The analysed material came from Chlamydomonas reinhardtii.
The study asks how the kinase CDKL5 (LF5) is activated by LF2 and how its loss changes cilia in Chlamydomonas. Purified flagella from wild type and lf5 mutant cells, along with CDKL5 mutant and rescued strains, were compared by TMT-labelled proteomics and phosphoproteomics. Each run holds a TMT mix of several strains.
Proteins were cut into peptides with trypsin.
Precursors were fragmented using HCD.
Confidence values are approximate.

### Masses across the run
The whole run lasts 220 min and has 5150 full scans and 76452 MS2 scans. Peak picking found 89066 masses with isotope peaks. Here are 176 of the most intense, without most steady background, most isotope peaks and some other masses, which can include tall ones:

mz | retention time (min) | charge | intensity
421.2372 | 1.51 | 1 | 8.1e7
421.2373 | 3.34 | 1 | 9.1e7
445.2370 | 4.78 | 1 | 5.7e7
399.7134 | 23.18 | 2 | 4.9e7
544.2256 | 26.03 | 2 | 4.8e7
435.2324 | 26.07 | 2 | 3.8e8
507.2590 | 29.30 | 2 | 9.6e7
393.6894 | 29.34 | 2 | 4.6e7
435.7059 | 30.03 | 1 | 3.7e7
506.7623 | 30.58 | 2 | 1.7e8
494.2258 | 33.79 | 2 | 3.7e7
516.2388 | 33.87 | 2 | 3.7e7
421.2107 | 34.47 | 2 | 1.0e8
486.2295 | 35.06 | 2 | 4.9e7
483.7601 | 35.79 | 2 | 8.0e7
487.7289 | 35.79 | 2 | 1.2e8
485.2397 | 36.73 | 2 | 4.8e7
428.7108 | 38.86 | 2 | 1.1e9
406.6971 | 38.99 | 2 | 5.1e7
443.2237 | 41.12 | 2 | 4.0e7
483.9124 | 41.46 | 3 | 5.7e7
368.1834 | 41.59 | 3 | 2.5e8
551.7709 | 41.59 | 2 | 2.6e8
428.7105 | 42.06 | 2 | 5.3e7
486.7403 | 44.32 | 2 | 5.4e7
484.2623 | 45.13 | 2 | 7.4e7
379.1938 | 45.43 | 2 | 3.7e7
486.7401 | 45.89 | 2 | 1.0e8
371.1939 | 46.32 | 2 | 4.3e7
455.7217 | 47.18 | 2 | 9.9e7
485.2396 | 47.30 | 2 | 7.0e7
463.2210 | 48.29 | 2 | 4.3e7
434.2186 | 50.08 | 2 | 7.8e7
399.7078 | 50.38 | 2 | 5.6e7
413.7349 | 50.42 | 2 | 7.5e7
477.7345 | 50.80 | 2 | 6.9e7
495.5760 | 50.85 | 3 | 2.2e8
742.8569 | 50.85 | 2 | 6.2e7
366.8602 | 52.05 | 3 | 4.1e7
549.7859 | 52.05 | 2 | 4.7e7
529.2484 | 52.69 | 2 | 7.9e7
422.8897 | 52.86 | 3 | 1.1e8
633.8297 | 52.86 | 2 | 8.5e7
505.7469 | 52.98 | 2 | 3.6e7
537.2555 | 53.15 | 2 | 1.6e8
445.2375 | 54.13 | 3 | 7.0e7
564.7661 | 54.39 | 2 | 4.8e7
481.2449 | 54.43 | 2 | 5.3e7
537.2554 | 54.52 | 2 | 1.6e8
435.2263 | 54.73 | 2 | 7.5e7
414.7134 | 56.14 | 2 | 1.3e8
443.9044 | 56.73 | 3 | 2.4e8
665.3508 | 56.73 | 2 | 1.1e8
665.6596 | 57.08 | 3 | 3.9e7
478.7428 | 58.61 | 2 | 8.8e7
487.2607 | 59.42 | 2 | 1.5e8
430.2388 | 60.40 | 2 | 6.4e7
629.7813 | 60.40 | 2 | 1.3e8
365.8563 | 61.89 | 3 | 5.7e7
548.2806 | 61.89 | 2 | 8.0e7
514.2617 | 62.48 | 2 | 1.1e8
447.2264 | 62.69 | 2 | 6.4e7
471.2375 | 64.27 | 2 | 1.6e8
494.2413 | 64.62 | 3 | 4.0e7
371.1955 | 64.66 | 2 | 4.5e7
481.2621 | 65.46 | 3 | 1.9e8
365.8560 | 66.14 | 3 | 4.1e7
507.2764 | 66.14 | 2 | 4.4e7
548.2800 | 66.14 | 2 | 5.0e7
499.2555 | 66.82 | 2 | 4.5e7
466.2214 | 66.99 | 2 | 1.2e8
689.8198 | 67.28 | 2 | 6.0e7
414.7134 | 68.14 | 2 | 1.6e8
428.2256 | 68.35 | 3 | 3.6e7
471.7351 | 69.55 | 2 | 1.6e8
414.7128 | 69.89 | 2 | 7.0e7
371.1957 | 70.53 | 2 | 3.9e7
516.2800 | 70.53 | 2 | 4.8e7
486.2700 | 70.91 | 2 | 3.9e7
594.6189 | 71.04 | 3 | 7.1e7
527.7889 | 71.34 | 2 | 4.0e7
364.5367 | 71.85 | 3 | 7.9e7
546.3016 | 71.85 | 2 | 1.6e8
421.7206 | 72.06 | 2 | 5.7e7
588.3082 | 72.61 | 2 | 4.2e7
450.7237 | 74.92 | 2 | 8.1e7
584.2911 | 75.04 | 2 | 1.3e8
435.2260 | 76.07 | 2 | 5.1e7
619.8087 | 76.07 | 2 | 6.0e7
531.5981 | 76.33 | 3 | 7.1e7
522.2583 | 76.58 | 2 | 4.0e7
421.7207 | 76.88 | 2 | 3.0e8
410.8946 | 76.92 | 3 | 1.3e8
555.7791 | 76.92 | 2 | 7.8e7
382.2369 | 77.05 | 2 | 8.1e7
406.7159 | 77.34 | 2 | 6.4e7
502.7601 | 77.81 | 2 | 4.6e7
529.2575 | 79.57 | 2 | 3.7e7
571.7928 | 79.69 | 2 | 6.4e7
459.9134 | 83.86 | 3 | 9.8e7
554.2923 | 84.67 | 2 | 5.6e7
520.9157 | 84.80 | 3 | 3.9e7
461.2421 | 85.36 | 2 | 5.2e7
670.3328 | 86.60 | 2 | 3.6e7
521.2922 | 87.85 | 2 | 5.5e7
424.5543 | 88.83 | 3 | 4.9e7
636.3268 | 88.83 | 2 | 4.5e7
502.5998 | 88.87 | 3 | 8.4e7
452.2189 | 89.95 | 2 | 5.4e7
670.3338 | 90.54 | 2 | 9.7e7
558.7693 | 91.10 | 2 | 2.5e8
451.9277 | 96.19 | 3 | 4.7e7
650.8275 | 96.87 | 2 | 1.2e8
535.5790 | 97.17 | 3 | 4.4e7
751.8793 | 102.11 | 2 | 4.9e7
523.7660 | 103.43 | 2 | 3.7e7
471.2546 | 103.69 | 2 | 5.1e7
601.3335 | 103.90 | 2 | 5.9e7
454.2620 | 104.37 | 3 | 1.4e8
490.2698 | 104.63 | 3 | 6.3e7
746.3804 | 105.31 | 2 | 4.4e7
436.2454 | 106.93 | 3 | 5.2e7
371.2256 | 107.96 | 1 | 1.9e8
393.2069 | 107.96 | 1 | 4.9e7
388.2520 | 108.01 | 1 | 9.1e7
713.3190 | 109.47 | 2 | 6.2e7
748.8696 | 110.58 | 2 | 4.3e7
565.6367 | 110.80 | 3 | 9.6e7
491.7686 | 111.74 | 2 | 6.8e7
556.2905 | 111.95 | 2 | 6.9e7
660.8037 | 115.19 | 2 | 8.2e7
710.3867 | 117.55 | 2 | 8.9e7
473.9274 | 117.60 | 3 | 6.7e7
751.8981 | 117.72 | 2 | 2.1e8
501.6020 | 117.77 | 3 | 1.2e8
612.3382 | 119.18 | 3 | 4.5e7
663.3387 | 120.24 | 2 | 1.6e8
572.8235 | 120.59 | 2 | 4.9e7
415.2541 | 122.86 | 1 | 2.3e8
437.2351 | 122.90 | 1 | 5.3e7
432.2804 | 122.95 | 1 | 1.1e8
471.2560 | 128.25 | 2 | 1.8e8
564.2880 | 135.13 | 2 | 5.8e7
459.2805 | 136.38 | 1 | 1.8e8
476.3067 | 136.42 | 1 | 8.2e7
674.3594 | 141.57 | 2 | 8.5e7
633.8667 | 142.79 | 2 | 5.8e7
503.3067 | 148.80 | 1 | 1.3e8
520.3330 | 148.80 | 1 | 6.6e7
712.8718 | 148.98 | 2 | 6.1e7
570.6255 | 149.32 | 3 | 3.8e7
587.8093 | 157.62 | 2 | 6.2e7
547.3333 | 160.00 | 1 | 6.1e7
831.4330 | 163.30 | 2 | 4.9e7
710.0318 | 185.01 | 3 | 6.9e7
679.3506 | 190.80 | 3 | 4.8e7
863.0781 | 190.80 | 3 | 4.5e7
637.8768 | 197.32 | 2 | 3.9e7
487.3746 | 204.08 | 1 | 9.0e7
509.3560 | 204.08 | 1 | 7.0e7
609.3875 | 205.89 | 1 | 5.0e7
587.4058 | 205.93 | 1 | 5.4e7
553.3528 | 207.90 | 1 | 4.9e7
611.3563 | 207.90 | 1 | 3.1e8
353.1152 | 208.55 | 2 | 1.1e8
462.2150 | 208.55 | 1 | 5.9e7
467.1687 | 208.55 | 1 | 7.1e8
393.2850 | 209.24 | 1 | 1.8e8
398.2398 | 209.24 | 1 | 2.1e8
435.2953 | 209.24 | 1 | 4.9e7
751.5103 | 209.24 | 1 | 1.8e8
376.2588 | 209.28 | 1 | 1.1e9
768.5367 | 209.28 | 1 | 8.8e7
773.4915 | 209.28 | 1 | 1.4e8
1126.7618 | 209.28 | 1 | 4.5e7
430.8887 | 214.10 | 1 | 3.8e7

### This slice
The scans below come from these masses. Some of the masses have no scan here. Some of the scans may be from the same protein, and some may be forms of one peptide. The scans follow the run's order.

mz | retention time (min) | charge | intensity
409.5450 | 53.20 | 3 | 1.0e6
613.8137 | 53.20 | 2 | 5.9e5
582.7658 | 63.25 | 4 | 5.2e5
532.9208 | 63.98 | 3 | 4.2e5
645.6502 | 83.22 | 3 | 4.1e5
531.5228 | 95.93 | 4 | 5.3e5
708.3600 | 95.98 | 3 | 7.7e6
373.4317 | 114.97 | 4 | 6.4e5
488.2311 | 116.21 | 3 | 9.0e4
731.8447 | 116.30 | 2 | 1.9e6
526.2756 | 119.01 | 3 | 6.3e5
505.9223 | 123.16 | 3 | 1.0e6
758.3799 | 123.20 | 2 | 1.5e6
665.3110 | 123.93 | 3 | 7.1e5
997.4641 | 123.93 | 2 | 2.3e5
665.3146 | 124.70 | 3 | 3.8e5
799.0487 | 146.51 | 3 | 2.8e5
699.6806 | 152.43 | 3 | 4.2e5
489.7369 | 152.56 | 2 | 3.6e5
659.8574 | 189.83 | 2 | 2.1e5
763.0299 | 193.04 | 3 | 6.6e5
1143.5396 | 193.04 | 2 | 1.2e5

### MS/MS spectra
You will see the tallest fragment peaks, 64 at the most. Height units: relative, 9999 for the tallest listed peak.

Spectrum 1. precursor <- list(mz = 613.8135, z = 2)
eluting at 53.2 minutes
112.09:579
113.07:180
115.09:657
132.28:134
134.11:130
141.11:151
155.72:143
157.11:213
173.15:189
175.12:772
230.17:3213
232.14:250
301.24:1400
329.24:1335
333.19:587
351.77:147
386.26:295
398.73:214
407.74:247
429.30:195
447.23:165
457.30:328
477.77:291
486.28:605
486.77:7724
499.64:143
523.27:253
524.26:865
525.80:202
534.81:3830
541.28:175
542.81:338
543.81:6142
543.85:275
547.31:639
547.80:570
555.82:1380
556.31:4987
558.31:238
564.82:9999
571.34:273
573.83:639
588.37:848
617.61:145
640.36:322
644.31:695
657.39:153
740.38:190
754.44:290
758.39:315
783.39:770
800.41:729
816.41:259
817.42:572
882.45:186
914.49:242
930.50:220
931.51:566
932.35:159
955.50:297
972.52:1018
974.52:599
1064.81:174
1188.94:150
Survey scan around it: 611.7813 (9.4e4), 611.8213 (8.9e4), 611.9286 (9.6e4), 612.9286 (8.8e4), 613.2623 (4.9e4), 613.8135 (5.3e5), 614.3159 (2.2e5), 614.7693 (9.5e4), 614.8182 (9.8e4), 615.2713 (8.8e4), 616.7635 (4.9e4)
Peak identities: 175.12 is y(1) +R; 232.14 is y(2) +G; 333.19 is y(3) +T; 329.24 is b(1) +(+229.16)-V; 386.26 is b(2) +G; 457.30 is b(3) +A; 571.34 is b(5) +GG; 157.11 is y(1)-H2O; 558.31 is y(5)-H3PO4; 800.41 is y(9)-H3PO4; 640.36 is b(6)-H3PO4; 398.73 is b(7)-H3PO4²⁺; 477.77 is b(9)-H3PO4²⁺; 301.24 is a(1); 429.30 is a(3); 564.82 is p-H3PO4²⁺; 112.09 is immonium R-NH3; 230.17 is intact tag
Candidate: (+229.16)-VGAGGS(+79.97)RTGR (prob. 95%)

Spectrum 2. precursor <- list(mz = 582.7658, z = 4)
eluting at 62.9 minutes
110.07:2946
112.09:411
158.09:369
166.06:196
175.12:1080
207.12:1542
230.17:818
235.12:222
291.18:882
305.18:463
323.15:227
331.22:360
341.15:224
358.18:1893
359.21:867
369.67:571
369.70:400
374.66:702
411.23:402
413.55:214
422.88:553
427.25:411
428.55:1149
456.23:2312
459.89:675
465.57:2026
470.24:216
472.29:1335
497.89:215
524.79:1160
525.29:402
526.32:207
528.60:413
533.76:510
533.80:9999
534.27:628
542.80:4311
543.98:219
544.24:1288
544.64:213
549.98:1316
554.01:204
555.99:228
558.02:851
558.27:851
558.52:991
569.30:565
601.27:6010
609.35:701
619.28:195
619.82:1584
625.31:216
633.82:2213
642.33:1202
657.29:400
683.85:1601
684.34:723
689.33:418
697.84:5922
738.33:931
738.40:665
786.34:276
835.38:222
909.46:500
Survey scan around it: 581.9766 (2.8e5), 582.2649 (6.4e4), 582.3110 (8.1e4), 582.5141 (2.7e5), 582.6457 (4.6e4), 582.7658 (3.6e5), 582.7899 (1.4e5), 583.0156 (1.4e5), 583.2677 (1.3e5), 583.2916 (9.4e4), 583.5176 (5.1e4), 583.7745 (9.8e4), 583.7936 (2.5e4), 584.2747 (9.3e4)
Peak identities: 175.12 is y(1) +R; 359.21 is b(1) +(+229.16)-E; 472.29 is b(2) +L; 609.35 is b(3) +H; 305.18 is b(3)²⁺; 738.40 is b(4) +E; 369.70 is b(4)²⁺; 569.30 is b(7)²⁺ +ERN; 633.82 is b(8)²⁺ +E; 422.88 is b(8)³⁺; 697.84 is b(9)²⁺ +Q; 465.57 is b(9)³⁺; 158.09 is y(1)-NH3; 358.18 is y(4)-H3PO4; 544.24 is y(6)-H3PO4; 601.27 is y(7)-H3PO4; 738.33 is y(8)-H3PO4; 369.67 is y(8)-H3PO4²⁺; 835.38 is y(9)-H3PO4; 625.31 is b(8)-NH3²⁺; 689.33 is b(9)-NH3²⁺; 331.22 is a(1); 558.02 is p-H3PO4⁴⁺; 207.12 is int. PH-CO; 235.12 is int. PH; 110.07 is immonium H; 112.09 is immonium R-NH3; 230.17 is intact tag; 558.27 is p-H3PO4⁴⁺+i; 558.52 is p-H3PO4⁴⁺+2i
Candidate: (+229.16)-ELHEERNEQPHGGEGGS(+79.97)R picked at isotope +1 (prob. 99%)

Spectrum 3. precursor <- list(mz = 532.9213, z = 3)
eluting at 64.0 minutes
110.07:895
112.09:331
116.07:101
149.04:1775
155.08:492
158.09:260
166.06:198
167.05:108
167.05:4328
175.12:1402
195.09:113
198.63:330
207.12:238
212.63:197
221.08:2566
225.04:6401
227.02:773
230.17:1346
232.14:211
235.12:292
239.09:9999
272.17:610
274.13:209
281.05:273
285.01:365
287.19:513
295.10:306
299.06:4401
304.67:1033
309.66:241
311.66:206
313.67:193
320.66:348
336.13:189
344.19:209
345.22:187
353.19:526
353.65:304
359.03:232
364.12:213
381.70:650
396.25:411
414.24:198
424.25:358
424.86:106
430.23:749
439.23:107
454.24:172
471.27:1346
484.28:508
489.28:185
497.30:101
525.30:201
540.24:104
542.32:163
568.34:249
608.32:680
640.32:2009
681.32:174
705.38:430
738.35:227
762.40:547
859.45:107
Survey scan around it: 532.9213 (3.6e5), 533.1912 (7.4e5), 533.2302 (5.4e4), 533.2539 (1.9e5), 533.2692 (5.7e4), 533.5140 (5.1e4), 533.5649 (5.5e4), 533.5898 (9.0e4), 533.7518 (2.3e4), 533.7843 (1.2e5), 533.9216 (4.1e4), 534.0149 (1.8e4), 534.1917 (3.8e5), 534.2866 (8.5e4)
Peak identities: 175.12 is y(1) +R; 345.22 is y(3) +GI; 353.65 is y(6)²⁺ +HGS(+79.97); 287.19 is b(1) +(+229.16)-G; 424.25 is b(2) +H; 212.63 is b(2)²⁺; 525.30 is b(3) +T; 640.32 is b(4) +D; 320.66 is b(4)²⁺; 158.09 is y(1)-NH3; 414.24 is y(4)-H3PO4; 471.27 is y(5)-H3PO4; 608.32 is y(6)-H3PO4; 304.67 is y(6)-H3PO4²⁺; 705.38 is y(7)-H3PO4; 353.19 is y(7)-H3PO4²⁺; 762.40 is y(8)-H3PO4; 381.70 is y(8)-H3PO4²⁺; 859.45 is y(9)-H3PO4; 430.23 is y(9)-H3PO4²⁺; 311.66 is b(4)-H2O²⁺; 396.25 is a(2); 497.30 is a(3); 110.07 is immonium H; 112.09 is immonium R-NH3; 230.17 is intact tag
Candidate: (+229.16)-GHTDPGPHGS(+79.97)GIR (prob. 99%)

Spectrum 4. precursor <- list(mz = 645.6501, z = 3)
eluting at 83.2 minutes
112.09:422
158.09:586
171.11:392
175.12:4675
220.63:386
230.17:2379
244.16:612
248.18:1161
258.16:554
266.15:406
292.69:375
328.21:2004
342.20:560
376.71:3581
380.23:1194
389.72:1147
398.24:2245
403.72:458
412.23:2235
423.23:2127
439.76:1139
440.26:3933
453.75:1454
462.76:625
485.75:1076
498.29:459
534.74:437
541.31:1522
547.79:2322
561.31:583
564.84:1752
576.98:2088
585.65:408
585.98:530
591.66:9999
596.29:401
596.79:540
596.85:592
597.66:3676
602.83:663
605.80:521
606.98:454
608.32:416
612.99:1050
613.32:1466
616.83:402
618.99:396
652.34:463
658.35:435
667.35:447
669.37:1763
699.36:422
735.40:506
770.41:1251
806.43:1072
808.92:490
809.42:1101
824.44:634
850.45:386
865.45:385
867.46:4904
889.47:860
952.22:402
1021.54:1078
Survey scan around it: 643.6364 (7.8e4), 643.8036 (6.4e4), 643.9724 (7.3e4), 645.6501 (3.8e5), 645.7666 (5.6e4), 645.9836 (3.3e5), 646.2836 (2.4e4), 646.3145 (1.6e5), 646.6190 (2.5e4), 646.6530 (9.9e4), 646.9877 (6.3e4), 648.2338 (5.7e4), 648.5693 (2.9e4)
Peak identities: 175.12 is y(1) +R; 440.26 is y(4) +PPA; 220.63 is y(4)²⁺; 541.31 is y(5) +T; 669.37 is y(6) +Q; 770.41 is y(7) +T; 867.46 is y(8) +P; 258.16 is b(2)²⁺ +(+229.16)-ER; 342.20 is b(4)²⁺ +PA; 534.74 is b(7)²⁺ +S(+79.97)AM(+15.99); 158.09 is y(1)-NH3; 423.23 is y(4)-NH3; 652.34 is y(6)-NH3; 850.45 is y(8)-NH3; 1021.54 is y(10)-CH4SO; 498.29 is b(2)-NH3; 376.71 is b(5)-H3PO4²⁺; 412.23 is b(6)-H3PO4²⁺; 485.75 is b(7)-H3PO4²⁺; 699.36 is b(11)-H3PO4²⁺; 612.99 is p-H3PO4³⁺; 266.15 is int. PPA; 112.09 is immonium R-NH3; 230.17 is intact tag; 613.32 is p-H3PO4³⁺+i
Candidate: (+229.16)-ERPAS(+79.97)AM(+15.99)PTQTPPAR (prob. 99%)

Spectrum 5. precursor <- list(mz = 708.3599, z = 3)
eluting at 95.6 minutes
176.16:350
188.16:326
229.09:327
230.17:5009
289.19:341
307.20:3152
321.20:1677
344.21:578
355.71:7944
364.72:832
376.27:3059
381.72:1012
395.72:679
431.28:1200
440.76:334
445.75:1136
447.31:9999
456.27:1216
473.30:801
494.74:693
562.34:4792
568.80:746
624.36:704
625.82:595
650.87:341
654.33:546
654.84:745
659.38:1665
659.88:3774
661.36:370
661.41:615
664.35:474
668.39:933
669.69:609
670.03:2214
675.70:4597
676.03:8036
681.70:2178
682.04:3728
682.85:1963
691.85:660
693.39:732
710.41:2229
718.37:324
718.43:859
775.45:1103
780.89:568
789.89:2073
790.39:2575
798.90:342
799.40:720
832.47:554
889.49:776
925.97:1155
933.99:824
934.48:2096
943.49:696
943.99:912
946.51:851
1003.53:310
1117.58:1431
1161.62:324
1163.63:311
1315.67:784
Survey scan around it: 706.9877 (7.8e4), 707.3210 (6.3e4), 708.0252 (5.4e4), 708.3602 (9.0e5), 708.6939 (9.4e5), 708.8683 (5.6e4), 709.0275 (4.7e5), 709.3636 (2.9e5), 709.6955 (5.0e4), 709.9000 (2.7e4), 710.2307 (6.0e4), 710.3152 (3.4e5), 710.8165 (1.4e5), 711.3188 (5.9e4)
Peak identities: 376.27 is y(1) +K(+229.16); 447.31 is y(2) +A; 562.34 is y(3) +D; 661.41 is y(4) +V; 718.43 is y(5) +G; 775.45 is y(6) +G; 832.47 is y(7) +G; 889.49 is y(8) +G; 946.51 is y(9) +G; 1003.53 is y(10) +G; 1117.58 is y(12) +GG; 1315.67 is y(14) +PT; 473.30 is b(2) +(+229.16)-SR; 321.20 is b(4)²⁺ +PA; 456.27 is b(2)-NH3; 624.36 is b(4)-NH3; 710.41 is b(5)-H3PO4; 355.71 is b(5)-H3PO4²⁺; 494.74 is b(7)-H2O²⁺; 568.80 is b(11)-H3PO4²⁺; 625.82 is b(13)-H3PO4²⁺; 654.33 is b(14)-H3PO4²⁺; 682.85 is b(15)-H3PO4²⁺; 789.89 is b(17)-H3PO4²⁺; 675.70 is p-H3PO4³⁺; 229.09 is int. GGGG; 230.17 is intact tag; 654.84 is b(14)-H3PO4²⁺+i; 676.03 is p-H3PO4³⁺+i; 790.39 is b(17)-H3PO4²⁺+i
Candidate: (+229.16)-SRPAS(+79.97)PTGGGGGGGGVDAK(+229.16) (prob. 99%)

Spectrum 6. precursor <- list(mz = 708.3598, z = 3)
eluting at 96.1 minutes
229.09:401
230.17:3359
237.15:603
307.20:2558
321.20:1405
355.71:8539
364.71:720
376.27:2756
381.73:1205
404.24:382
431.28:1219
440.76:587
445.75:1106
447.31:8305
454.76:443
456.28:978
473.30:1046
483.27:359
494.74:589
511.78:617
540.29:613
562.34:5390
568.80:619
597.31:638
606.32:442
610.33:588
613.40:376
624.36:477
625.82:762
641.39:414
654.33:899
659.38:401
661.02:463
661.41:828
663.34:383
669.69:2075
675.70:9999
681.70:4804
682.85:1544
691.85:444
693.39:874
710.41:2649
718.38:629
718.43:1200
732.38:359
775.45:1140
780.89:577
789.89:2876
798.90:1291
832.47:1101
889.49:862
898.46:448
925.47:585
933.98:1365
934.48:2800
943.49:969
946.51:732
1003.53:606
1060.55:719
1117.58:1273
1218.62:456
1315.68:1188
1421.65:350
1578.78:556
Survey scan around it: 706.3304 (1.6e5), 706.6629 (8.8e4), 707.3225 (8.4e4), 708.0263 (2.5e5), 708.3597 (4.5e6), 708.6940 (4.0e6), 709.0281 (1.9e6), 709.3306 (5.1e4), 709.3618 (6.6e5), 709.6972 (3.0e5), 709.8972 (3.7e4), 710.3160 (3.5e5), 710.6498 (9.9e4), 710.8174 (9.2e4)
The same precursor as scan 5. The peaks in common include scan 5's y(5), y(6), y(7), y(8), y(9), y(10), y(12) and y(14).
Peak identities: 376.27 is y(1) +K(+229.16); 447.31 is y(2) +A; 562.34 is y(3) +D; 661.41 is y(4) +V; 718.43 is y(5) +G; 775.45 is y(6) +G; 832.47 is y(7) +G; 889.49 is y(8) +G; 946.51 is y(9) +G; 1003.53 is y(10) +G; 1060.55 is y(11) +G; 1117.58 is y(12) +G; 1218.62 is y(13) +T; 1315.68 is y(14) +P; 473.30 is b(2) +(+229.16)-SR; 237.15 is b(2)²⁺; 641.39 is b(4) +PA; 321.20 is b(4)²⁺; 456.28 is b(2)-NH3; 624.36 is b(4)-NH3; 710.41 is b(5)-H3PO4; 355.71 is b(5)-H3PO4²⁺; 404.24 is b(6)-H3PO4²⁺; 454.76 is b(7)-H3PO4²⁺; 494.74 is b(7)-H2O²⁺; 483.27 is b(8)-H3PO4²⁺; 511.78 is b(9)-H3PO4²⁺; 540.29 is b(10)-H3PO4²⁺; 568.80 is b(11)-H3PO4²⁺; 597.31 is b(12)-H3PO4²⁺; 625.82 is b(13)-H3PO4²⁺; 654.33 is b(14)-H3PO4²⁺; 682.85 is b(15)-H3PO4²⁺; 732.38 is b(16)-H3PO4²⁺; 1578.78 is b(17)-H3PO4; 789.89 is b(17)-H3PO4²⁺; 613.40 is a(4); 675.70 is p-H3PO4³⁺; 229.09 is int. GGGG; 230.17 is intact tag
Candidate: (+229.16)-SRPAS(+79.97)PTGGGGGGGGVDAK(+229.16) (prob. 99%)

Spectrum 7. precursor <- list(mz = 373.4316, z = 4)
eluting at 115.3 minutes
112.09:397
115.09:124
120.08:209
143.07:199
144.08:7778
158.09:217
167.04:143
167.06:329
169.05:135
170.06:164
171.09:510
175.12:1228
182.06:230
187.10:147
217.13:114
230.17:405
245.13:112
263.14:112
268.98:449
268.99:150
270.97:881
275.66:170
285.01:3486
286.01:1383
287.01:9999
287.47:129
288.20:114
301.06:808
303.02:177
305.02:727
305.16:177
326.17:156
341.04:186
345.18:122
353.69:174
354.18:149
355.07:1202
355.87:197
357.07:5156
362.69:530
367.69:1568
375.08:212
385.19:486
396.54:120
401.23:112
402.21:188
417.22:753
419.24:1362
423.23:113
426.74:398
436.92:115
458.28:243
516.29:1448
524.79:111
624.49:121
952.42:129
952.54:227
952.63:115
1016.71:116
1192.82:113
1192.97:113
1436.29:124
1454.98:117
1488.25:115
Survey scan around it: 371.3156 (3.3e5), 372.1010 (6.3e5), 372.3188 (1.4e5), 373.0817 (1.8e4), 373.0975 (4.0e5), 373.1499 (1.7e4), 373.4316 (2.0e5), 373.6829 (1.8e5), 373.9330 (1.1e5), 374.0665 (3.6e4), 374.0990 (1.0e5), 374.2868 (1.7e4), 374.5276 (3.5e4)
Peak identities: no assignments
Candidate: unassigned

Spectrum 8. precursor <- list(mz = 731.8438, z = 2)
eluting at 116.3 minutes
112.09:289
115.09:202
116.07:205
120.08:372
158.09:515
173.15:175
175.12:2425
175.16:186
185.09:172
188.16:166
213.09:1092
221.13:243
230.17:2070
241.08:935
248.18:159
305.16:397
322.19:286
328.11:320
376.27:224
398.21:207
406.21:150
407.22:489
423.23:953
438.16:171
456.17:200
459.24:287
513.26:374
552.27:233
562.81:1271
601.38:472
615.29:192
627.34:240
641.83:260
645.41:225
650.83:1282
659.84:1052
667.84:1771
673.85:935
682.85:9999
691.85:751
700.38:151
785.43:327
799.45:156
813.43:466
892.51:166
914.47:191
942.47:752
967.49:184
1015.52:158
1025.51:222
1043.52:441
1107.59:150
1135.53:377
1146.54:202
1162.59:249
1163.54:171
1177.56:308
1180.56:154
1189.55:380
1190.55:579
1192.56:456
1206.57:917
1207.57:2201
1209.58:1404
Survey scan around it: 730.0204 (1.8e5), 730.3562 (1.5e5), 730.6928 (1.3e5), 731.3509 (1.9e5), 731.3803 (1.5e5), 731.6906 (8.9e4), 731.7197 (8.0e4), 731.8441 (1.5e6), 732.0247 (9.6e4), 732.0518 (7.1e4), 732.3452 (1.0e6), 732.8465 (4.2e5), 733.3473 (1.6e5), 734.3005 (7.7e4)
Peak identities: 175.12 is y(1) +R; 322.19 is y(2) +F; 423.23 is y(3) +T; 552.27 is y(4) +E; 562.81 is y(7)²⁺ +SQK(+229.16); 627.34 is y(8)²⁺ +E; 158.09 is y(1)-NH3; 305.16 is y(2)-NH3; 406.21 is y(3)-NH3; 892.51 is y(5)-NH3; 1107.59 is y(7)-NH3; 241.08 is b(2)-H3PO4; 328.11 is b(3)-H3PO4; 456.17 is b(4)-H3PO4; 813.43 is b(5)-H3PO4; 407.22 is b(5)-H3PO4²⁺; 942.47 is b(6)-H3PO4; 1043.52 is b(7)-H3PO4; 682.85 is p-H3PO4²⁺; 112.09 is immonium R-NH3; 120.08 is immonium F; 230.17 is intact tag
Candidate: (+42.01)-S(+79.97)ESQK(+229.16)ETFR (prob. 99%)

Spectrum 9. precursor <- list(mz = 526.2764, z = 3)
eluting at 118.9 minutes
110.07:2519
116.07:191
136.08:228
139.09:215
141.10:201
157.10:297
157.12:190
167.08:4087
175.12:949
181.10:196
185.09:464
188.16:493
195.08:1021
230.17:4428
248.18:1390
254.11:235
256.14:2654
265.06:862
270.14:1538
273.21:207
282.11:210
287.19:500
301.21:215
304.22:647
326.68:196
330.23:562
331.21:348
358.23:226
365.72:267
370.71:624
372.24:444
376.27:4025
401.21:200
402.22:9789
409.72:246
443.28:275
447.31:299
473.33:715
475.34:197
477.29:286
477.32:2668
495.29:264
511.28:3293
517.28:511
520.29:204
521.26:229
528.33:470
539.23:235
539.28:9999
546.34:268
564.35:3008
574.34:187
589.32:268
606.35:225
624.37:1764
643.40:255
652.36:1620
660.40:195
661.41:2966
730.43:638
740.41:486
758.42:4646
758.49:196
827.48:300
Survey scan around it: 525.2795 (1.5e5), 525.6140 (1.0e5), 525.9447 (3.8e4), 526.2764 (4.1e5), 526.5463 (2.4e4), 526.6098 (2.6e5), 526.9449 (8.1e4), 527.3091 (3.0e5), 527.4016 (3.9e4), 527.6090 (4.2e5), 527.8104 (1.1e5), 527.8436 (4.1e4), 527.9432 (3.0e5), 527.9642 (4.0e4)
Peak identities: 376.27 is y(1) +K(+229.16); 477.32 is y(2) +T; 564.35 is y(3) +S; 661.41 is y(4) +P; 331.21 is y(4)²⁺; 287.19 is b(1) +(+229.16)-G; 402.22 is b(2) +D; 539.28 is b(3) +H; 270.14 is b(3)²⁺; 652.36 is b(4) +L; 326.68 is b(4)²⁺; 546.34 is y(3)-H2O; 643.40 is y(4)-H2O; 730.43 is y(5)-H3PO4; 365.72 is y(5)-H3PO4²⁺; 827.48 is y(6)-H3PO4; 521.26 is b(3)-H2O; 409.72 is b(6)-H3PO4²⁺; 511.28 is a(3); 624.37 is a(4); 157.10 is int. PS-CO; 167.08 is int. PS-H2O; 185.09 is int. PS; 265.06 is int. PS(+79.97); 110.07 is immonium H; 230.17 is intact tag
Candidate: (+229.16)-GDHLPS(+79.97)PSTK(+229.16) (prob. 99%)

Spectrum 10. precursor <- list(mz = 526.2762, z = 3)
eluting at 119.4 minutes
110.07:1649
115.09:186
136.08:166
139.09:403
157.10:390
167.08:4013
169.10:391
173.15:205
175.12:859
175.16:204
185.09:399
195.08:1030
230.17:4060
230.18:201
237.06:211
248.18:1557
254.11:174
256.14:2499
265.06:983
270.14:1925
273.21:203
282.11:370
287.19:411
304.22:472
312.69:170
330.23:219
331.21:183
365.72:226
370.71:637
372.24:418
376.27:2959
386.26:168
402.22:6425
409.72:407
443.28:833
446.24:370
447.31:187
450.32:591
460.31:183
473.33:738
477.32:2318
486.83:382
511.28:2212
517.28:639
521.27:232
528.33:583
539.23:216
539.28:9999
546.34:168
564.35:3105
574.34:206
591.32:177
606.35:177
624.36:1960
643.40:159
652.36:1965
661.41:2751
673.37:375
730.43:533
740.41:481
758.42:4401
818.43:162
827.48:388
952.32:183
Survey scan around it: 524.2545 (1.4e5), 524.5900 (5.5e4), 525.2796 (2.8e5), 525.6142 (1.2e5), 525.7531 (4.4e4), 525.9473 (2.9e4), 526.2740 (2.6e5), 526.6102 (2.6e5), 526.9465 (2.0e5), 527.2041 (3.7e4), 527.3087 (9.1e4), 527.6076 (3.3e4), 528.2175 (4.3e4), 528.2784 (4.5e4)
The same precursor as scan 9 and at about the same time. Shared peaks include that scan's b(3), b(3)²⁺, b(4), y(1), y(2), y(3), y(4) and y(4)²⁺.
Peak identities: 376.27 is y(1) +K(+229.16); 477.32 is y(2) +T; 564.35 is y(3) +S; 661.41 is y(4) +P; 331.21 is y(4)²⁺; 287.19 is b(1) +(+229.16)-G; 402.22 is b(2) +D; 539.28 is b(3) +H; 270.14 is b(3)²⁺; 652.36 is b(4) +L; 546.34 is y(3)-H2O; 643.40 is y(4)-H2O; 730.43 is y(5)-H3PO4; 365.72 is y(5)-H3PO4²⁺; 827.48 is y(6)-H3PO4; 521.27 is b(3)-H2O; 818.43 is b(6)-H3PO4; 409.72 is b(6)-H3PO4²⁺; 511.28 is a(3); 624.36 is a(4); 157.10 is int. PS-CO; 167.08 is int. PS-H2O; 185.09 is int. PS; 237.06 is int. PS(+79.97)-CO; 265.06 is int. PS(+79.97); 110.07 is immonium H; 230.17 is intact tag
Candidate: (+229.16)-GDHLPS(+79.97)PSTK(+229.16) (prob. 99%)

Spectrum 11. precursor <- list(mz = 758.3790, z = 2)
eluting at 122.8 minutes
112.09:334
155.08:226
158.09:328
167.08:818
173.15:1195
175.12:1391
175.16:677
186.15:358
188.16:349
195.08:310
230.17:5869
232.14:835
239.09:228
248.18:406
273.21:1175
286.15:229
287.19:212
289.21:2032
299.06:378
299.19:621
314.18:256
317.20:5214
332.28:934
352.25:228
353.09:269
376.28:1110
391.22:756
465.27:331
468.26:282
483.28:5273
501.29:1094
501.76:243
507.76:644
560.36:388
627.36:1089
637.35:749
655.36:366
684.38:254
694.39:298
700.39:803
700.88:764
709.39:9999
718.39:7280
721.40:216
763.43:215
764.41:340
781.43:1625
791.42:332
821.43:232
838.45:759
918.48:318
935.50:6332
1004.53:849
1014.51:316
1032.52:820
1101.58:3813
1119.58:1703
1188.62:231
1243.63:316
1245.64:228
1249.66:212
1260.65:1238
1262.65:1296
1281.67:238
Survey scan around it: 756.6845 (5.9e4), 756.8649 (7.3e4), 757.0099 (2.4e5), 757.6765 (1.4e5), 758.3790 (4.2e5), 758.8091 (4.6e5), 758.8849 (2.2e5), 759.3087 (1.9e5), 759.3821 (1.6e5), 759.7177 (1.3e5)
Peak identities: 175.12 is y(1) +R; 232.14 is y(2) +G; 627.36 is y(7); 314.18 is y(7)²⁺; 684.38 is y(8) +G; 781.43 is y(9) +P; 391.22 is y(9)²⁺; 838.45 is y(10) +G; 935.50 is y(11) +P; 468.26 is y(11)²⁺; 317.20 is b(1) +(+229.16)-S; 158.09 is y(1)-NH3; 286.15 is y(3)-NH3; 764.41 is y(9)-NH3; 821.43 is y(10)-NH3; 918.48 is y(11)-NH3; 1004.53 is y(12)-H3PO4; 1101.58 is y(13)-H3PO4; 483.28 is b(3)-H3PO4; 637.35 is b(5)-H3PO4; 791.42 is b(7)-H3PO4; 289.21 is a(1); 709.39 is p-H3PO4²⁺; 155.08 is int. PG; 112.09 is immonium R-NH3; 230.17 is intact tag
Candidate: (+229.16)-SPS(+79.97)PGPGPGGLAGR (prob. 98%)

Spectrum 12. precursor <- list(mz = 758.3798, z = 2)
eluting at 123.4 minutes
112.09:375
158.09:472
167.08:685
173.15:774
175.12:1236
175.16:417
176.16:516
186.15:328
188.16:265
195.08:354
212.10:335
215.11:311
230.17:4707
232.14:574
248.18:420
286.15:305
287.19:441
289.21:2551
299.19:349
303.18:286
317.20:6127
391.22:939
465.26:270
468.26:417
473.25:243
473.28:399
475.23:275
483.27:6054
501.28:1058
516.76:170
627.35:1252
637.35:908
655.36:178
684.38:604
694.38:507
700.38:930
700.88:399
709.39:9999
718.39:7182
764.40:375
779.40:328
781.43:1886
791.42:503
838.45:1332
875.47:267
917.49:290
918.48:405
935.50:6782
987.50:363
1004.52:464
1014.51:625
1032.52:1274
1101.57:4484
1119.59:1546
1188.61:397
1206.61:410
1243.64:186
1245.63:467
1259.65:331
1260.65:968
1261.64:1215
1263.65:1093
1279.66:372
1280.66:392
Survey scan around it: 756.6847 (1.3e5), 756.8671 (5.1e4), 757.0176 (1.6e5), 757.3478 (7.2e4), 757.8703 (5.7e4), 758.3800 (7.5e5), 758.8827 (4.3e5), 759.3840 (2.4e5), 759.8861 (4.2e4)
The same precursor as scan 11. Recurring here: that scan's y(2), y(7), y(8), y(9), y(9)²⁺, y(10), y(11) and y(11)²⁺.
Peak identities: 175.12 is y(1) +R; 232.14 is y(2) +G; 303.18 is y(3) +A; 473.28 is y(5) +GL; 627.35 is y(7) +PG; 684.38 is y(8) +G; 781.43 is y(9) +P; 391.22 is y(9)²⁺; 838.45 is y(10) +G; 935.50 is y(11) +P; 468.26 is y(11)²⁺; 317.20 is b(1) +(+229.16)-S; 158.09 is y(1)-NH3; 215.11 is y(2)-NH3; 286.15 is y(3)-NH3; 764.40 is y(9)-NH3; 918.48 is y(11)-NH3; 1004.52 is y(12)-H3PO4; 1101.57 is y(13)-H3PO4; 483.27 is b(3)-H3PO4; 637.35 is b(5)-H3PO4; 791.42 is b(7)-H3PO4; 289.21 is a(1); 709.39 is p-H3PO4²⁺; 212.10 is int. GPG; 112.09 is immonium R-NH3; 230.17 is intact tag
Candidate: (+229.16)-SPS(+79.97)PGPGPGGLAGR (prob. 99%)

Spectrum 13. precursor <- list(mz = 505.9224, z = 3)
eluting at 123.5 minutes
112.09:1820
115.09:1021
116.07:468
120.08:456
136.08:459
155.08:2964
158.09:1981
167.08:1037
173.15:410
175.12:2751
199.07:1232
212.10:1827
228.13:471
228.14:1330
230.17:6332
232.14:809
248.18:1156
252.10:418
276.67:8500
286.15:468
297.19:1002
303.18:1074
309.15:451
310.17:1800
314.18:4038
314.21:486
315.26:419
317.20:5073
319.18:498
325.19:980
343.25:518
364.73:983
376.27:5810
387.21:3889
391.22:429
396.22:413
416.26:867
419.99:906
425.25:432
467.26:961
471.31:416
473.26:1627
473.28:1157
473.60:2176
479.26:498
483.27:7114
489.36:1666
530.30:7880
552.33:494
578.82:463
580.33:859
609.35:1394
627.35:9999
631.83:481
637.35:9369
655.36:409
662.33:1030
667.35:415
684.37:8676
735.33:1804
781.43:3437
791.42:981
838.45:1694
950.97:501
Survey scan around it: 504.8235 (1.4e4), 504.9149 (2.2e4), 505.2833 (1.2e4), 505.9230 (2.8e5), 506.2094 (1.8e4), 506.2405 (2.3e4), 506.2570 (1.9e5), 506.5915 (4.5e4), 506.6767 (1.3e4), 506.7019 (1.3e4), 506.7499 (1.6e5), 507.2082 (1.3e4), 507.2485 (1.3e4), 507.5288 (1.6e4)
The same neutral mass as scan 12, in a different charge state and at about the same time. The peaks in common include that scan's y(2), y(3), y(5), y(7), y(8), y(9), y(9)²⁺ and y(10).
Peak identities: 175.12 is y(1) +R; 232.14 is y(2) +G; 303.18 is y(3) +A; 416.26 is y(4) +L; 473.28 is y(5) +G; 530.30 is y(6) +G; 627.35 is y(7) +P; 314.18 is y(7)²⁺; 684.37 is y(8) +G; 781.43 is y(9) +P; 391.22 is y(9)²⁺; 838.45 is y(10) +G; 317.20 is b(1) +(+229.16)-S; 735.33 is b(5); 158.09 is y(1)-NH3; 286.15 is y(3)-NH3; 667.35 is y(8)-NH3; 483.27 is b(3)-H3PO4; 580.33 is b(4)-H3PO4; 637.35 is b(5)-H3PO4; 791.42 is b(7)-H3PO4; 473.26 is p-H3PO4³⁺; 155.08 is int. PG; 212.10 is int. GPG; 228.13 is int. GGL; 309.15 is int. PGPG; 325.19 is int. PGGL; 112.09 is immonium R-NH3; 230.17 is intact tag; 473.60 is p-H3PO4³⁺+i
Candidate: (+229.16)-SPS(+79.97)PGPGPGGLAGR (prob. 98%)

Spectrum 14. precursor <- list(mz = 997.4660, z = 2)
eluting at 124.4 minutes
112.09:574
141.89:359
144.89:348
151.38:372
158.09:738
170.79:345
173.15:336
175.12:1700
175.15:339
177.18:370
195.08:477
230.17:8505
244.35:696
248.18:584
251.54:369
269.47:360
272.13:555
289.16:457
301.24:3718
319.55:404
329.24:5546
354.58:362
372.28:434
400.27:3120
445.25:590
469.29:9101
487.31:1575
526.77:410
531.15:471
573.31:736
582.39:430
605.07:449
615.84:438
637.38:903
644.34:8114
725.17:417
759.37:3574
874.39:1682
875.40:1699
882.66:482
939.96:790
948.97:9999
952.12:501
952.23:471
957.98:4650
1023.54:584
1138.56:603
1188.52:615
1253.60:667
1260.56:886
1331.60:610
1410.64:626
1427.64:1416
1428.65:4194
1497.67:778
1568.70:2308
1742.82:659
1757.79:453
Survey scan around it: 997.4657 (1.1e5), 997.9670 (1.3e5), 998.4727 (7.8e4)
Peak identities: 175.12 is y(1) +R; 289.16 is y(3) +GG; 445.25 is y(5) +GV; 573.31 is y(7) +GA; 644.34 is y(8) +A; 759.37 is y(9) +D; 874.39 is y(10) +D; 1188.52 is y(13) +AQD; 1427.64 is y(16) +PAA; 329.24 is b(1) +(+229.16)-V; 400.27 is b(2) +A; 158.09 is y(1)-NH3; 272.13 is y(3)-NH3; 469.29 is b(3)-H3PO4; 637.38 is b(5)-H3PO4; 301.24 is a(1); 372.28 is a(2); 112.09 is immonium R-NH3; 230.17 is intact tag; 875.40 is y(10)+i
Candidate: (+229.16)-VAS(+79.97)PAAAQDDDAGAGVGGR (prob. 99%)

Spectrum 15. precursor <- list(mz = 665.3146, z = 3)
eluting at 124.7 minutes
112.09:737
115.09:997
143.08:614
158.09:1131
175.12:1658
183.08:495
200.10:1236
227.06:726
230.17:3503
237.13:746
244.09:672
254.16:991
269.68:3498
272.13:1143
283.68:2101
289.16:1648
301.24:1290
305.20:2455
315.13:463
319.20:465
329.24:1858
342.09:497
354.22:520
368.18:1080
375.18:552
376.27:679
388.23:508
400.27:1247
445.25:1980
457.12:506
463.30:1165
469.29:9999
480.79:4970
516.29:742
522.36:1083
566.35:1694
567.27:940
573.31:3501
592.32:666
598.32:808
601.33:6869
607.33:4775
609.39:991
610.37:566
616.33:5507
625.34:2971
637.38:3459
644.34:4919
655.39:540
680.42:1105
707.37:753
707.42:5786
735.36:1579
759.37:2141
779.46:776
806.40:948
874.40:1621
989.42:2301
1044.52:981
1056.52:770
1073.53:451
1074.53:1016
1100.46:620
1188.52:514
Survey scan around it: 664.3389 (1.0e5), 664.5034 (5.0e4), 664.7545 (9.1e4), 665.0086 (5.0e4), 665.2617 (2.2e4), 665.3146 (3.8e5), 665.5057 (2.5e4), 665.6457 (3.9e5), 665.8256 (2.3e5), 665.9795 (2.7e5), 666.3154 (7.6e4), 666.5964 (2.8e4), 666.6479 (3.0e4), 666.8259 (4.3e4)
The same neutral mass as scan 14, at another charge and at about the same time. The peaks in common include that scan's y(1), y(3), y(5), y(7), y(8), y(9), y(10) and y(13).
Peak identities: 175.12 is y(1) +R; 289.16 is y(3) +GG; 388.23 is y(4) +V; 445.25 is y(5) +G; 516.29 is y(6) +A; 573.31 is y(7) +G; 644.34 is y(8) +A; 759.37 is y(9) +D; 874.40 is y(10) +D; 989.42 is y(11) +D; 1188.52 is y(13) +AQ; 329.24 is b(1) +(+229.16)-V; 400.27 is b(2) +A; 567.27 is b(3) +S(+79.97); 735.36 is b(5) +PA; 806.40 is b(6) +A; 158.09 is y(1)-NH3; 272.13 is y(3)-NH3; 1100.46 is y(12)-NH3; 469.29 is b(3)-H3PO4; 566.35 is b(4)-H3PO4; 637.38 is b(5)-H3PO4; 779.46 is b(7)-H3PO4; 301.24 is a(1); 707.37 is a(5); 115.09 is int. AA-CO; 143.08 is int. AA; 200.10 is int. AQ; 244.09 is int. QD; 315.13 is int. AQD; 112.09 is immonium R-NH3; 230.17 is intact tag
Candidate: (+229.16)-VAS(+79.97)PAAAQDDDAGAGVGGR (prob. 99%)

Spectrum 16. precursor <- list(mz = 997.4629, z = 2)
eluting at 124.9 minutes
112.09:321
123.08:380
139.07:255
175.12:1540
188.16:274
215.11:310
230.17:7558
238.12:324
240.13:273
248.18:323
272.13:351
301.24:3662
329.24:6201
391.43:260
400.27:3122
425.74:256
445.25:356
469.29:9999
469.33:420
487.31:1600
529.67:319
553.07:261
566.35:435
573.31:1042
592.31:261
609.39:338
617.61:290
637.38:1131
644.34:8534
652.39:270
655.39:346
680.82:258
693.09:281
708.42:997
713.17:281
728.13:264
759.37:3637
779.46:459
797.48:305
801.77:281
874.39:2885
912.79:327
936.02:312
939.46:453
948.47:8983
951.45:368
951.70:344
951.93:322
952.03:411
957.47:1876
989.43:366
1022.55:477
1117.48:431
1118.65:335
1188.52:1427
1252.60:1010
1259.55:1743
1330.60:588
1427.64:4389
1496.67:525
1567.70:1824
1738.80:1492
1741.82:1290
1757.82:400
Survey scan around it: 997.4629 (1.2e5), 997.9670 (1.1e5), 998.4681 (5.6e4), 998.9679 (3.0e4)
The same precursor as scan 14. The peaks in common include that scan's y(1), y(5), y(7), y(8), y(9), y(10), y(13) and y(16).
Peak identities: 175.12 is y(1) +R; 445.25 is y(5); 573.31 is y(7) +GA; 644.34 is y(8) +A; 759.37 is y(9) +D; 874.39 is y(10) +D; 989.43 is y(11) +D; 1117.48 is y(12) +Q; 1188.52 is y(13) +A; 1259.55 is y(14) +A; 1330.60 is y(15) +A; 1427.64 is y(16) +P; 329.24 is b(1) +(+229.16)-V; 400.27 is b(2) +A; 215.11 is y(2)-NH3; 272.13 is y(3)-NH3; 1496.67 is y(17)-H3PO4; 1567.70 is y(18)-H3PO4; 469.29 is b(3)-H3PO4; 566.35 is b(4)-H3PO4; 637.38 is b(5)-H3PO4; 708.42 is b(6)-H3PO4; 779.46 is b(7)-H3PO4; 1022.55 is b(9)-H3PO4; 1252.60 is b(11)-H3PO4; 301.24 is a(1); 948.47 is p-H3PO4²⁺; 240.13 is int. PAA; 112.09 is immonium R-NH3; 230.17 is intact tag
Candidate: (+229.16)-VAS(+79.97)PAAAQDDDAGAGVGGR (prob. 99%)

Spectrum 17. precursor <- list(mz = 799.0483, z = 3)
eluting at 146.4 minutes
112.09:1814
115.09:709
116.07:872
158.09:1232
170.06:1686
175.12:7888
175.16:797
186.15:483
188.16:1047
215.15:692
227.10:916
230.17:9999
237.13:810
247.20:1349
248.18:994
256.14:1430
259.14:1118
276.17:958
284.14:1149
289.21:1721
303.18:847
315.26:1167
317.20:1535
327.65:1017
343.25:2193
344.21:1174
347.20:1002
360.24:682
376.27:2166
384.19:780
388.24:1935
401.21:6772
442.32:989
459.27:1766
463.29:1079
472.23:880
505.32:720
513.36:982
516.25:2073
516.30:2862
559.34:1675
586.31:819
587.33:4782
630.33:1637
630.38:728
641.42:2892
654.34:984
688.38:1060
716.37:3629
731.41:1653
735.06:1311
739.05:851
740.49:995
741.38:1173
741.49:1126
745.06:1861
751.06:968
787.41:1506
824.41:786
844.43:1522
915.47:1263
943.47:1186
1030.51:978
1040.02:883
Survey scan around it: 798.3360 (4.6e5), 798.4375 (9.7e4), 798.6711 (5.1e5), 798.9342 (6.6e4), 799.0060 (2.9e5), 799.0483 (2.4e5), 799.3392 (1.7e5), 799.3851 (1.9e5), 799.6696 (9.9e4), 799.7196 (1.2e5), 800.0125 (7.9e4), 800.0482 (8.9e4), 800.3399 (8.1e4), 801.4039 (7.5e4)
Peak identities: 376.27 is y(1) +K(+229.16); 505.32 is y(2) +E; 731.41 is y(4) +PE; 344.21 is b(1) +(+229.16)-N; 654.34 is b(3) +FY; 741.38 is b(4) +S; 824.41 is b(5)-CH4SO; 463.29 is a(2); 112.09 is immonium R-NH3; 230.17 is intact tag
Candidate: (+229.16)-NFYSM(+15.99)PRPSSAT(+79.97)PEEK(+229.16) (prob. 60%) / (+229.16)-NFYSM(+15.99)PRPSS(+79.97)ATPEEK(+229.16) (prob. 15%) / (+229.16)-NFYSM(+15.99)PRPS(+79.97)SATPEEK(+229.16) (prob. 10%)
The peaks do not settle the modification site.

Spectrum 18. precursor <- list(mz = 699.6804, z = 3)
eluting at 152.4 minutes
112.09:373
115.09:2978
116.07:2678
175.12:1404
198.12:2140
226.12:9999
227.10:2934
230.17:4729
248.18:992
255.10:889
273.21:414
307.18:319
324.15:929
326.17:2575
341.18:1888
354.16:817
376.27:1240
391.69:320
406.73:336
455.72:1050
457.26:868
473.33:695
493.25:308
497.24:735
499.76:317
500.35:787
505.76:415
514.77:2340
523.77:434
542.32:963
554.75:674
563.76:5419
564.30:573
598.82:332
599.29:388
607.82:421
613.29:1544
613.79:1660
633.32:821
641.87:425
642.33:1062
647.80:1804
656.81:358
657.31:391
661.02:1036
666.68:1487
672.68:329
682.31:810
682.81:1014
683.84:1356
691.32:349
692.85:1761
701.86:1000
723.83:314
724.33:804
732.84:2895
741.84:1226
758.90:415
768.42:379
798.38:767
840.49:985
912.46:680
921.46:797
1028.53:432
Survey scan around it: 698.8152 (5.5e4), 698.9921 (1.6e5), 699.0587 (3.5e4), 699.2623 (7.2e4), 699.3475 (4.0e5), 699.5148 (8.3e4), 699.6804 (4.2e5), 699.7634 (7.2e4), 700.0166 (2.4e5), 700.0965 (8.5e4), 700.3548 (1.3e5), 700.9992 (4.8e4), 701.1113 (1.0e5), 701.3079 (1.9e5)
Peak identities: 116.07 is y(1) +P; 341.18 is y(3) +PQ; 391.69 is b(5)²⁺; 455.72 is b(6)²⁺ +Q; 563.76 is b(8)²⁺ +TD; 613.29 is b(9)²⁺ +V; 656.81 is b(10)²⁺ +S; 226.12 is y(2)-H2O; 227.10 is y(2)-NH3; 324.15 is y(3)-NH3; 542.32 is b(3)-H3PO4; 307.18 is b(4)-H3PO4²⁺; 406.73 is b(6)-H3PO4²⁺; 457.26 is b(7)-H3PO4²⁺; 497.24 is b(7)-H2O²⁺; 1028.53 is b(8)-H3PO4; 514.77 is b(8)-H3PO4²⁺; 554.75 is b(8)-H2O²⁺; 564.30 is b(9)-H3PO4²⁺; 607.82 is b(10)-H3PO4²⁺; 647.80 is b(10)-H2O²⁺; 691.32 is b(11)-H2O²⁺; 701.86 is b(12)-H3PO4²⁺; 741.84 is b(12)-H2O²⁺; 798.38 is b(13)-H2O²⁺; 666.68 is p-H3PO4³⁺; 112.09 is immonium R-NH3; 230.17 is intact tag; 613.79 is b(9)²⁺+i; 657.31 is b(10)²⁺+i
Candidate: (+229.16)-RSS(+79.97)AAQTDVSSTLAAPQP picked at isotope +1 (prob. 60%) / (+229.16)-RS(+79.97)SAAQTDVSSTLAAPQP picked at isotope +1 (prob. 35%)
The peaks do not settle the modification site.

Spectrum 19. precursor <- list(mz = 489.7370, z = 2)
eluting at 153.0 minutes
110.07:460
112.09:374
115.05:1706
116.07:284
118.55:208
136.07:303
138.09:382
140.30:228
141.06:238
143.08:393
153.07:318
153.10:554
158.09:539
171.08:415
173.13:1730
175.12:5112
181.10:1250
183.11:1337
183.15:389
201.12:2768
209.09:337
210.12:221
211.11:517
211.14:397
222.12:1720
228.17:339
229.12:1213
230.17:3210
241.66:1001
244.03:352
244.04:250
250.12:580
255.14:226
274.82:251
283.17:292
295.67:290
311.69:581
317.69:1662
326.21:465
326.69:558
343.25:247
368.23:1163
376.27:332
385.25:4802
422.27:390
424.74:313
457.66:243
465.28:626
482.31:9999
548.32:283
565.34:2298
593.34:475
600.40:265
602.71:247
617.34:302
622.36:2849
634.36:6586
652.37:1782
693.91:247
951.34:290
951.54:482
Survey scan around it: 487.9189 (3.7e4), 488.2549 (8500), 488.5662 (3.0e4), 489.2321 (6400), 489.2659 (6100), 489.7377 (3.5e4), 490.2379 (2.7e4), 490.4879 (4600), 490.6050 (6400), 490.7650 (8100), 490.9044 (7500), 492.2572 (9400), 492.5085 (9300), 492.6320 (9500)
Peak identities: no assignments
Candidate: not identified

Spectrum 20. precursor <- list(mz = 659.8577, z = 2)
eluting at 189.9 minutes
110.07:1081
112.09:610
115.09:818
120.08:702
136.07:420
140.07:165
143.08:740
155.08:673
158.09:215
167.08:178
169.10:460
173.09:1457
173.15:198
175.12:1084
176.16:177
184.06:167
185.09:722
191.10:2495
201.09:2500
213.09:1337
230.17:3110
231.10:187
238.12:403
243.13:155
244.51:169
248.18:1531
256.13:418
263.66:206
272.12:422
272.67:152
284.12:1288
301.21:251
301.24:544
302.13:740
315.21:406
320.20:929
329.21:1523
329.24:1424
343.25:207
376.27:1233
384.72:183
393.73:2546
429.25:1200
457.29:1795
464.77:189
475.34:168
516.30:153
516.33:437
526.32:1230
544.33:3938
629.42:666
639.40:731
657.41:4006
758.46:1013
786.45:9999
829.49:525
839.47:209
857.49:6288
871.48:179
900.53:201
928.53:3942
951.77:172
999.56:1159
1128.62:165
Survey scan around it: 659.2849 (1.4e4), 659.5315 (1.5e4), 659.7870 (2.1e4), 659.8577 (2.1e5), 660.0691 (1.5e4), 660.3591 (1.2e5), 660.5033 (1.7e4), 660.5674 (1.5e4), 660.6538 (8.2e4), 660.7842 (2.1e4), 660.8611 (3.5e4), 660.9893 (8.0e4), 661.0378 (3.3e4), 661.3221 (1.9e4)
Peak identities: 191.10 is y(2) +TA; 329.24 is b(1) +(+229.16)-V; 457.29 is b(2) +Q; 544.33 is b(3) +S; 657.41 is b(4) +L; 786.45 is b(5) +E; 857.49 is b(6) +A; 928.53 is b(7) +A; 999.56 is b(8) +A; 173.09 is y(2)-H2O; 302.13 is y(3)-H2O; 526.32 is b(3)-H2O; 639.40 is b(4)-H2O; 839.47 is b(6)-H2O; 301.24 is a(1); 516.33 is a(3); 629.42 is a(4); 758.46 is a(5); 829.49 is a(6); 900.53 is a(7); 115.09 is int. AA-CO; 143.08 is int. AA; 201.09 is int. EA; 213.09 is int. ET-H2O; 231.10 is int. ET; 243.13 is int. LE; 272.12 is int. EAA; 230.17 is intact tag
Candidate: (+229.16)-VQSLEAAAETA (prob. 99%)

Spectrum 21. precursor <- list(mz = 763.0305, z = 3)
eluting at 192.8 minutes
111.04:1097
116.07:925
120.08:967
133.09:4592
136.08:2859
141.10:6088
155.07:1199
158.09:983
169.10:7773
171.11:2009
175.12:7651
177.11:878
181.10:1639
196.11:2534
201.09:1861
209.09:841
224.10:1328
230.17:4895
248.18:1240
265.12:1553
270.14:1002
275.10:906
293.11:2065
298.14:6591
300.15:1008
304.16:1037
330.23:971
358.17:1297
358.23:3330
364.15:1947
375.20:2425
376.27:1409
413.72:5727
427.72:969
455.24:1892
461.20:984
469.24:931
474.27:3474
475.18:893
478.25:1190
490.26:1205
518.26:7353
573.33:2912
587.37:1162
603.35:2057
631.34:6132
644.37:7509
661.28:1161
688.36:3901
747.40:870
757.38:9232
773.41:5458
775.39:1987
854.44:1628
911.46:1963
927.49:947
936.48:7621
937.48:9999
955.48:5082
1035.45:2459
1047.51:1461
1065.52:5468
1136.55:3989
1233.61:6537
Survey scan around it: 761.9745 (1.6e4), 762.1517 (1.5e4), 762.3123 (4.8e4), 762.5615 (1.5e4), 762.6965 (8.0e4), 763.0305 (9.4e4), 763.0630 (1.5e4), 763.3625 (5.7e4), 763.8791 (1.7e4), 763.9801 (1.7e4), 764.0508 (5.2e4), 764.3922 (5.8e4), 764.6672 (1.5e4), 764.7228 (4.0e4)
Peak identities: 175.12 is y(1) +R; 304.16 is y(2) +E; 375.20 is y(3) +A; 474.27 is y(4) +V; 573.33 is y(5) +V; 644.37 is y(6) +A; 773.41 is y(7) +E; 936.48 is y(8) +Y; 1065.52 is y(9) +E; 1136.55 is y(10) +A; 1233.61 is y(11) +P; 358.23 is b(1) +(+229.16)-Q; 518.26 is b(2) +C(+57.02); 631.34 is b(3) +L; 688.36 is b(4) +G; 158.09 is y(1)-NH3; 358.17 is y(3)-NH3; 1047.51 is y(9)-H2O; 757.38 is b(5)-H3PO4; 854.44 is b(6)-H3PO4; 955.48 is b(7)-H3PO4; 1035.45 is b(7)-H2O; 330.23 is a(1); 490.26 is a(2); 603.35 is a(3); 141.10 is int. PA-CO; 169.10 is int. PA; 171.11 is int. LG; 201.09 is int. AE; 265.12 is int. EY-CO; 270.14 is int. TPA; 275.10 is int. EY-H2O; 293.11 is int. EY; 298.14 is int. PAE; 300.15 is int. EAV; 364.15 is int. AEY; 461.20 is int. PAEY; 661.28 is int. PAEYEA; 136.08 is immonium Y; 230.17 is intact tag; 937.48 is y(8)+i
Candidate: (+229.16)-QC(+57.02)LGS(+79.97)PTPAEYEAVVAER picked at isotope +1 (prob. 60%) / (+229.16)-QC(+57.02)LGSPT(+79.97)PAEYEAVVAER picked at isotope +1 (prob. 35%)
The peaks do not settle the modification site.

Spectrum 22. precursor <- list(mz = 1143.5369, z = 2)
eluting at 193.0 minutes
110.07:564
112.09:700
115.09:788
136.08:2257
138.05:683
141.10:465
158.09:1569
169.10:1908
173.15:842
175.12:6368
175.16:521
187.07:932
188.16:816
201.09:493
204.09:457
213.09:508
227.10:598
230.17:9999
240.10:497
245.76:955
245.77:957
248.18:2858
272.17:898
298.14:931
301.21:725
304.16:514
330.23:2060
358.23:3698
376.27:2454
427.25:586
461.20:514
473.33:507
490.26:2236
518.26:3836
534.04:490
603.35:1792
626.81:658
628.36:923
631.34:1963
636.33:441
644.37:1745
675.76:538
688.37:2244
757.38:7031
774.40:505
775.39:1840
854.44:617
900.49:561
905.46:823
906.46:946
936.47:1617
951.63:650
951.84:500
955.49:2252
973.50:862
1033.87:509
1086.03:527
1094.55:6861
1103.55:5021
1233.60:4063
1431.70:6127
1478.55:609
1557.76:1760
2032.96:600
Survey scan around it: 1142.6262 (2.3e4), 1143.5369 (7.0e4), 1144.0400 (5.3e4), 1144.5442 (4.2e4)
Peak identities: 175.12 is y(1) +R; 304.16 is y(2) +E; 644.37 is y(6); 936.47 is y(8) +YE; 1233.60 is y(11) +PAE; 1431.70 is y(13) +PT; 358.23 is b(1) +(+229.16)-Q; 518.26 is b(2) +C(+57.02); 631.34 is b(3) +L; 688.37 is b(4) +G; 158.09 is y(1)-NH3; 1557.76 is y(15)-H3PO4; 757.38 is b(5)-H3PO4; 854.44 is b(6)-H3PO4; 955.49 is b(7)-H3PO4; 330.23 is a(1); 490.26 is a(2); 603.35 is a(3); 1094.55 is p-H3PO4²⁺; 141.10 is int. PA-CO; 169.10 is int. PA; 201.09 is int. AE; 298.14 is int. PAE; 461.20 is int. PAEY; 112.09 is immonium R-NH3; 136.08 is immonium Y; 230.17 is intact tag
Candidate: (+229.16)-QC(+57.02)LGS(+79.97)PTPAEYEAVVAER (prob. 70%) / (+229.16)-QC(+57.02)LGSPT(+79.97)PAEYEAVVAER (prob. 25%)
The peaks do not settle the modification site.

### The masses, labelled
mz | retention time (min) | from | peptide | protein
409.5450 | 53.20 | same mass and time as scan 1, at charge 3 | (+229.16)-VGAGGS(+79.97)RTGR | Uncharacterized protein (A0A2K3DZ22)
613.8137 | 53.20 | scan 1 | (+229.16)-VGAGGS(+79.97)RTGR | Uncharacterized protein (A0A2K3DZ22)
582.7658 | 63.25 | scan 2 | (+229.16)-ELHEERNEQPHGGEGGS(+79.97)R picked at isotope +1 | Uncharacterized protein (A0A2K3DZ22)
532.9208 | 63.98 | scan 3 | (+229.16)-GHTDPGPHGS(+79.97)GIR | Uncharacterized protein (A0A2K3DZ22)
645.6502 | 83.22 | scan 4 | (+229.16)-ERPAS(+79.97)AM(+15.99)PTQTPPAR | Uncharacterized protein (A0A2K3E099)
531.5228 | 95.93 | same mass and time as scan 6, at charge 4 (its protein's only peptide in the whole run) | (+229.16)-SRPAS(+79.97)PTGGGGGGGGVDAK(+229.16) | Uncharacterized protein (A0A2K3CMP6) (rests on one peptide)
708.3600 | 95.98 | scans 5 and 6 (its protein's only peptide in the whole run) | (+229.16)-SRPAS(+79.97)PTGGGGGGGGVDAK(+229.16) | Uncharacterized protein (A0A2K3CMP6) (rests on one peptide)
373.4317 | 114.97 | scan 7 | no label | -
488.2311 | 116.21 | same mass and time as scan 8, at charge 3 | (+42.01)-S(+79.97)ESQK(+229.16)ETFR | Flagellar associated protein 174 (A8I439)
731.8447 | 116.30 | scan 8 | (+42.01)-S(+79.97)ESQK(+229.16)ETFR | Flagellar associated protein 174 (A8I439)
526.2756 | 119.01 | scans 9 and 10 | (+229.16)-GDHLPS(+79.97)PSTK(+229.16) | Uncharacterized protein (A0A2K3DZ22)
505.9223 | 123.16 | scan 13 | (+229.16)-SPS(+79.97)PGPGPGGLAGR | Uncharacterized protein (A0A2K3DZ22)
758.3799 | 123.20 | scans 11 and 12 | (+229.16)-SPS(+79.97)PGPGPGGLAGR | Uncharacterized protein (A0A2K3DZ22)
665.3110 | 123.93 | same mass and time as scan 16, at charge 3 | (+229.16)-VAS(+79.97)PAAAQDDDAGAGVGGR | Uncharacterized protein (A0A2K3DZ22)
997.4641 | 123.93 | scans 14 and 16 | (+229.16)-VAS(+79.97)PAAAQDDDAGAGVGGR | Uncharacterized protein (A0A2K3DZ22)
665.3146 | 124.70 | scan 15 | (+229.16)-VAS(+79.97)PAAAQDDDAGAGVGGR | Uncharacterized protein (A0A2K3DZ22)
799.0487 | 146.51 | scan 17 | (+229.16)-NFYSM(+15.99)PRPSSAT(+79.97)PEEK(+229.16) (site uncertain) | Uncharacterized protein (A0A2K3E099)
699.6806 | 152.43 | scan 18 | (+229.16)-RSS(+79.97)AAQTDVSSTLAAPQP picked at isotope +1 (site uncertain) | Uncharacterized protein (A0A2K3E099)
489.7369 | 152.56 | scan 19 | no label | -
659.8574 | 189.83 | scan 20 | (+229.16)-VQSLEAAAETA | Flagellar associated protein 174 (A8I439)
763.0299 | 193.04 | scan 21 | (+229.16)-QC(+57.02)LGS(+79.97)PTPAEYEAVVAER picked at isotope +1 (site uncertain) | Flagellar associated protein 174 (A8I439)
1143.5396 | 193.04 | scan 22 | (+229.16)-QC(+57.02)LGS(+79.97)PTPAEYEAVVAER (site uncertain) | Flagellar associated protein 174 (A8I439)

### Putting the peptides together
- Scans 1, 2, 3, 9, 10, 11, 12, 13, 14, 15 and 16: 6 peptides of Uncharacterized protein (CHLRE_03g206700v5, A0A2K3DZ22). These scans cover residues 791-804, 997-1009, 1060-1069, 1184-1193, 1497-1514 and 1552-1570 of its 1713 residues.
- Scans 4, 17 and 18: 3 peptides of Uncharacterized protein (CHLRE_02g077401v5, A0A2K3E099). These scans cover residues 366-380, 424-439 and 577-594 of its 594 residues.
- Scans 8, 20, 21 and 22: 3 peptides of Flagellar associated protein 174 (CHLRE_02g105950v5, A8I439). These scans cover residues 2-10, 45-62 and 83-93 of its 93 residues.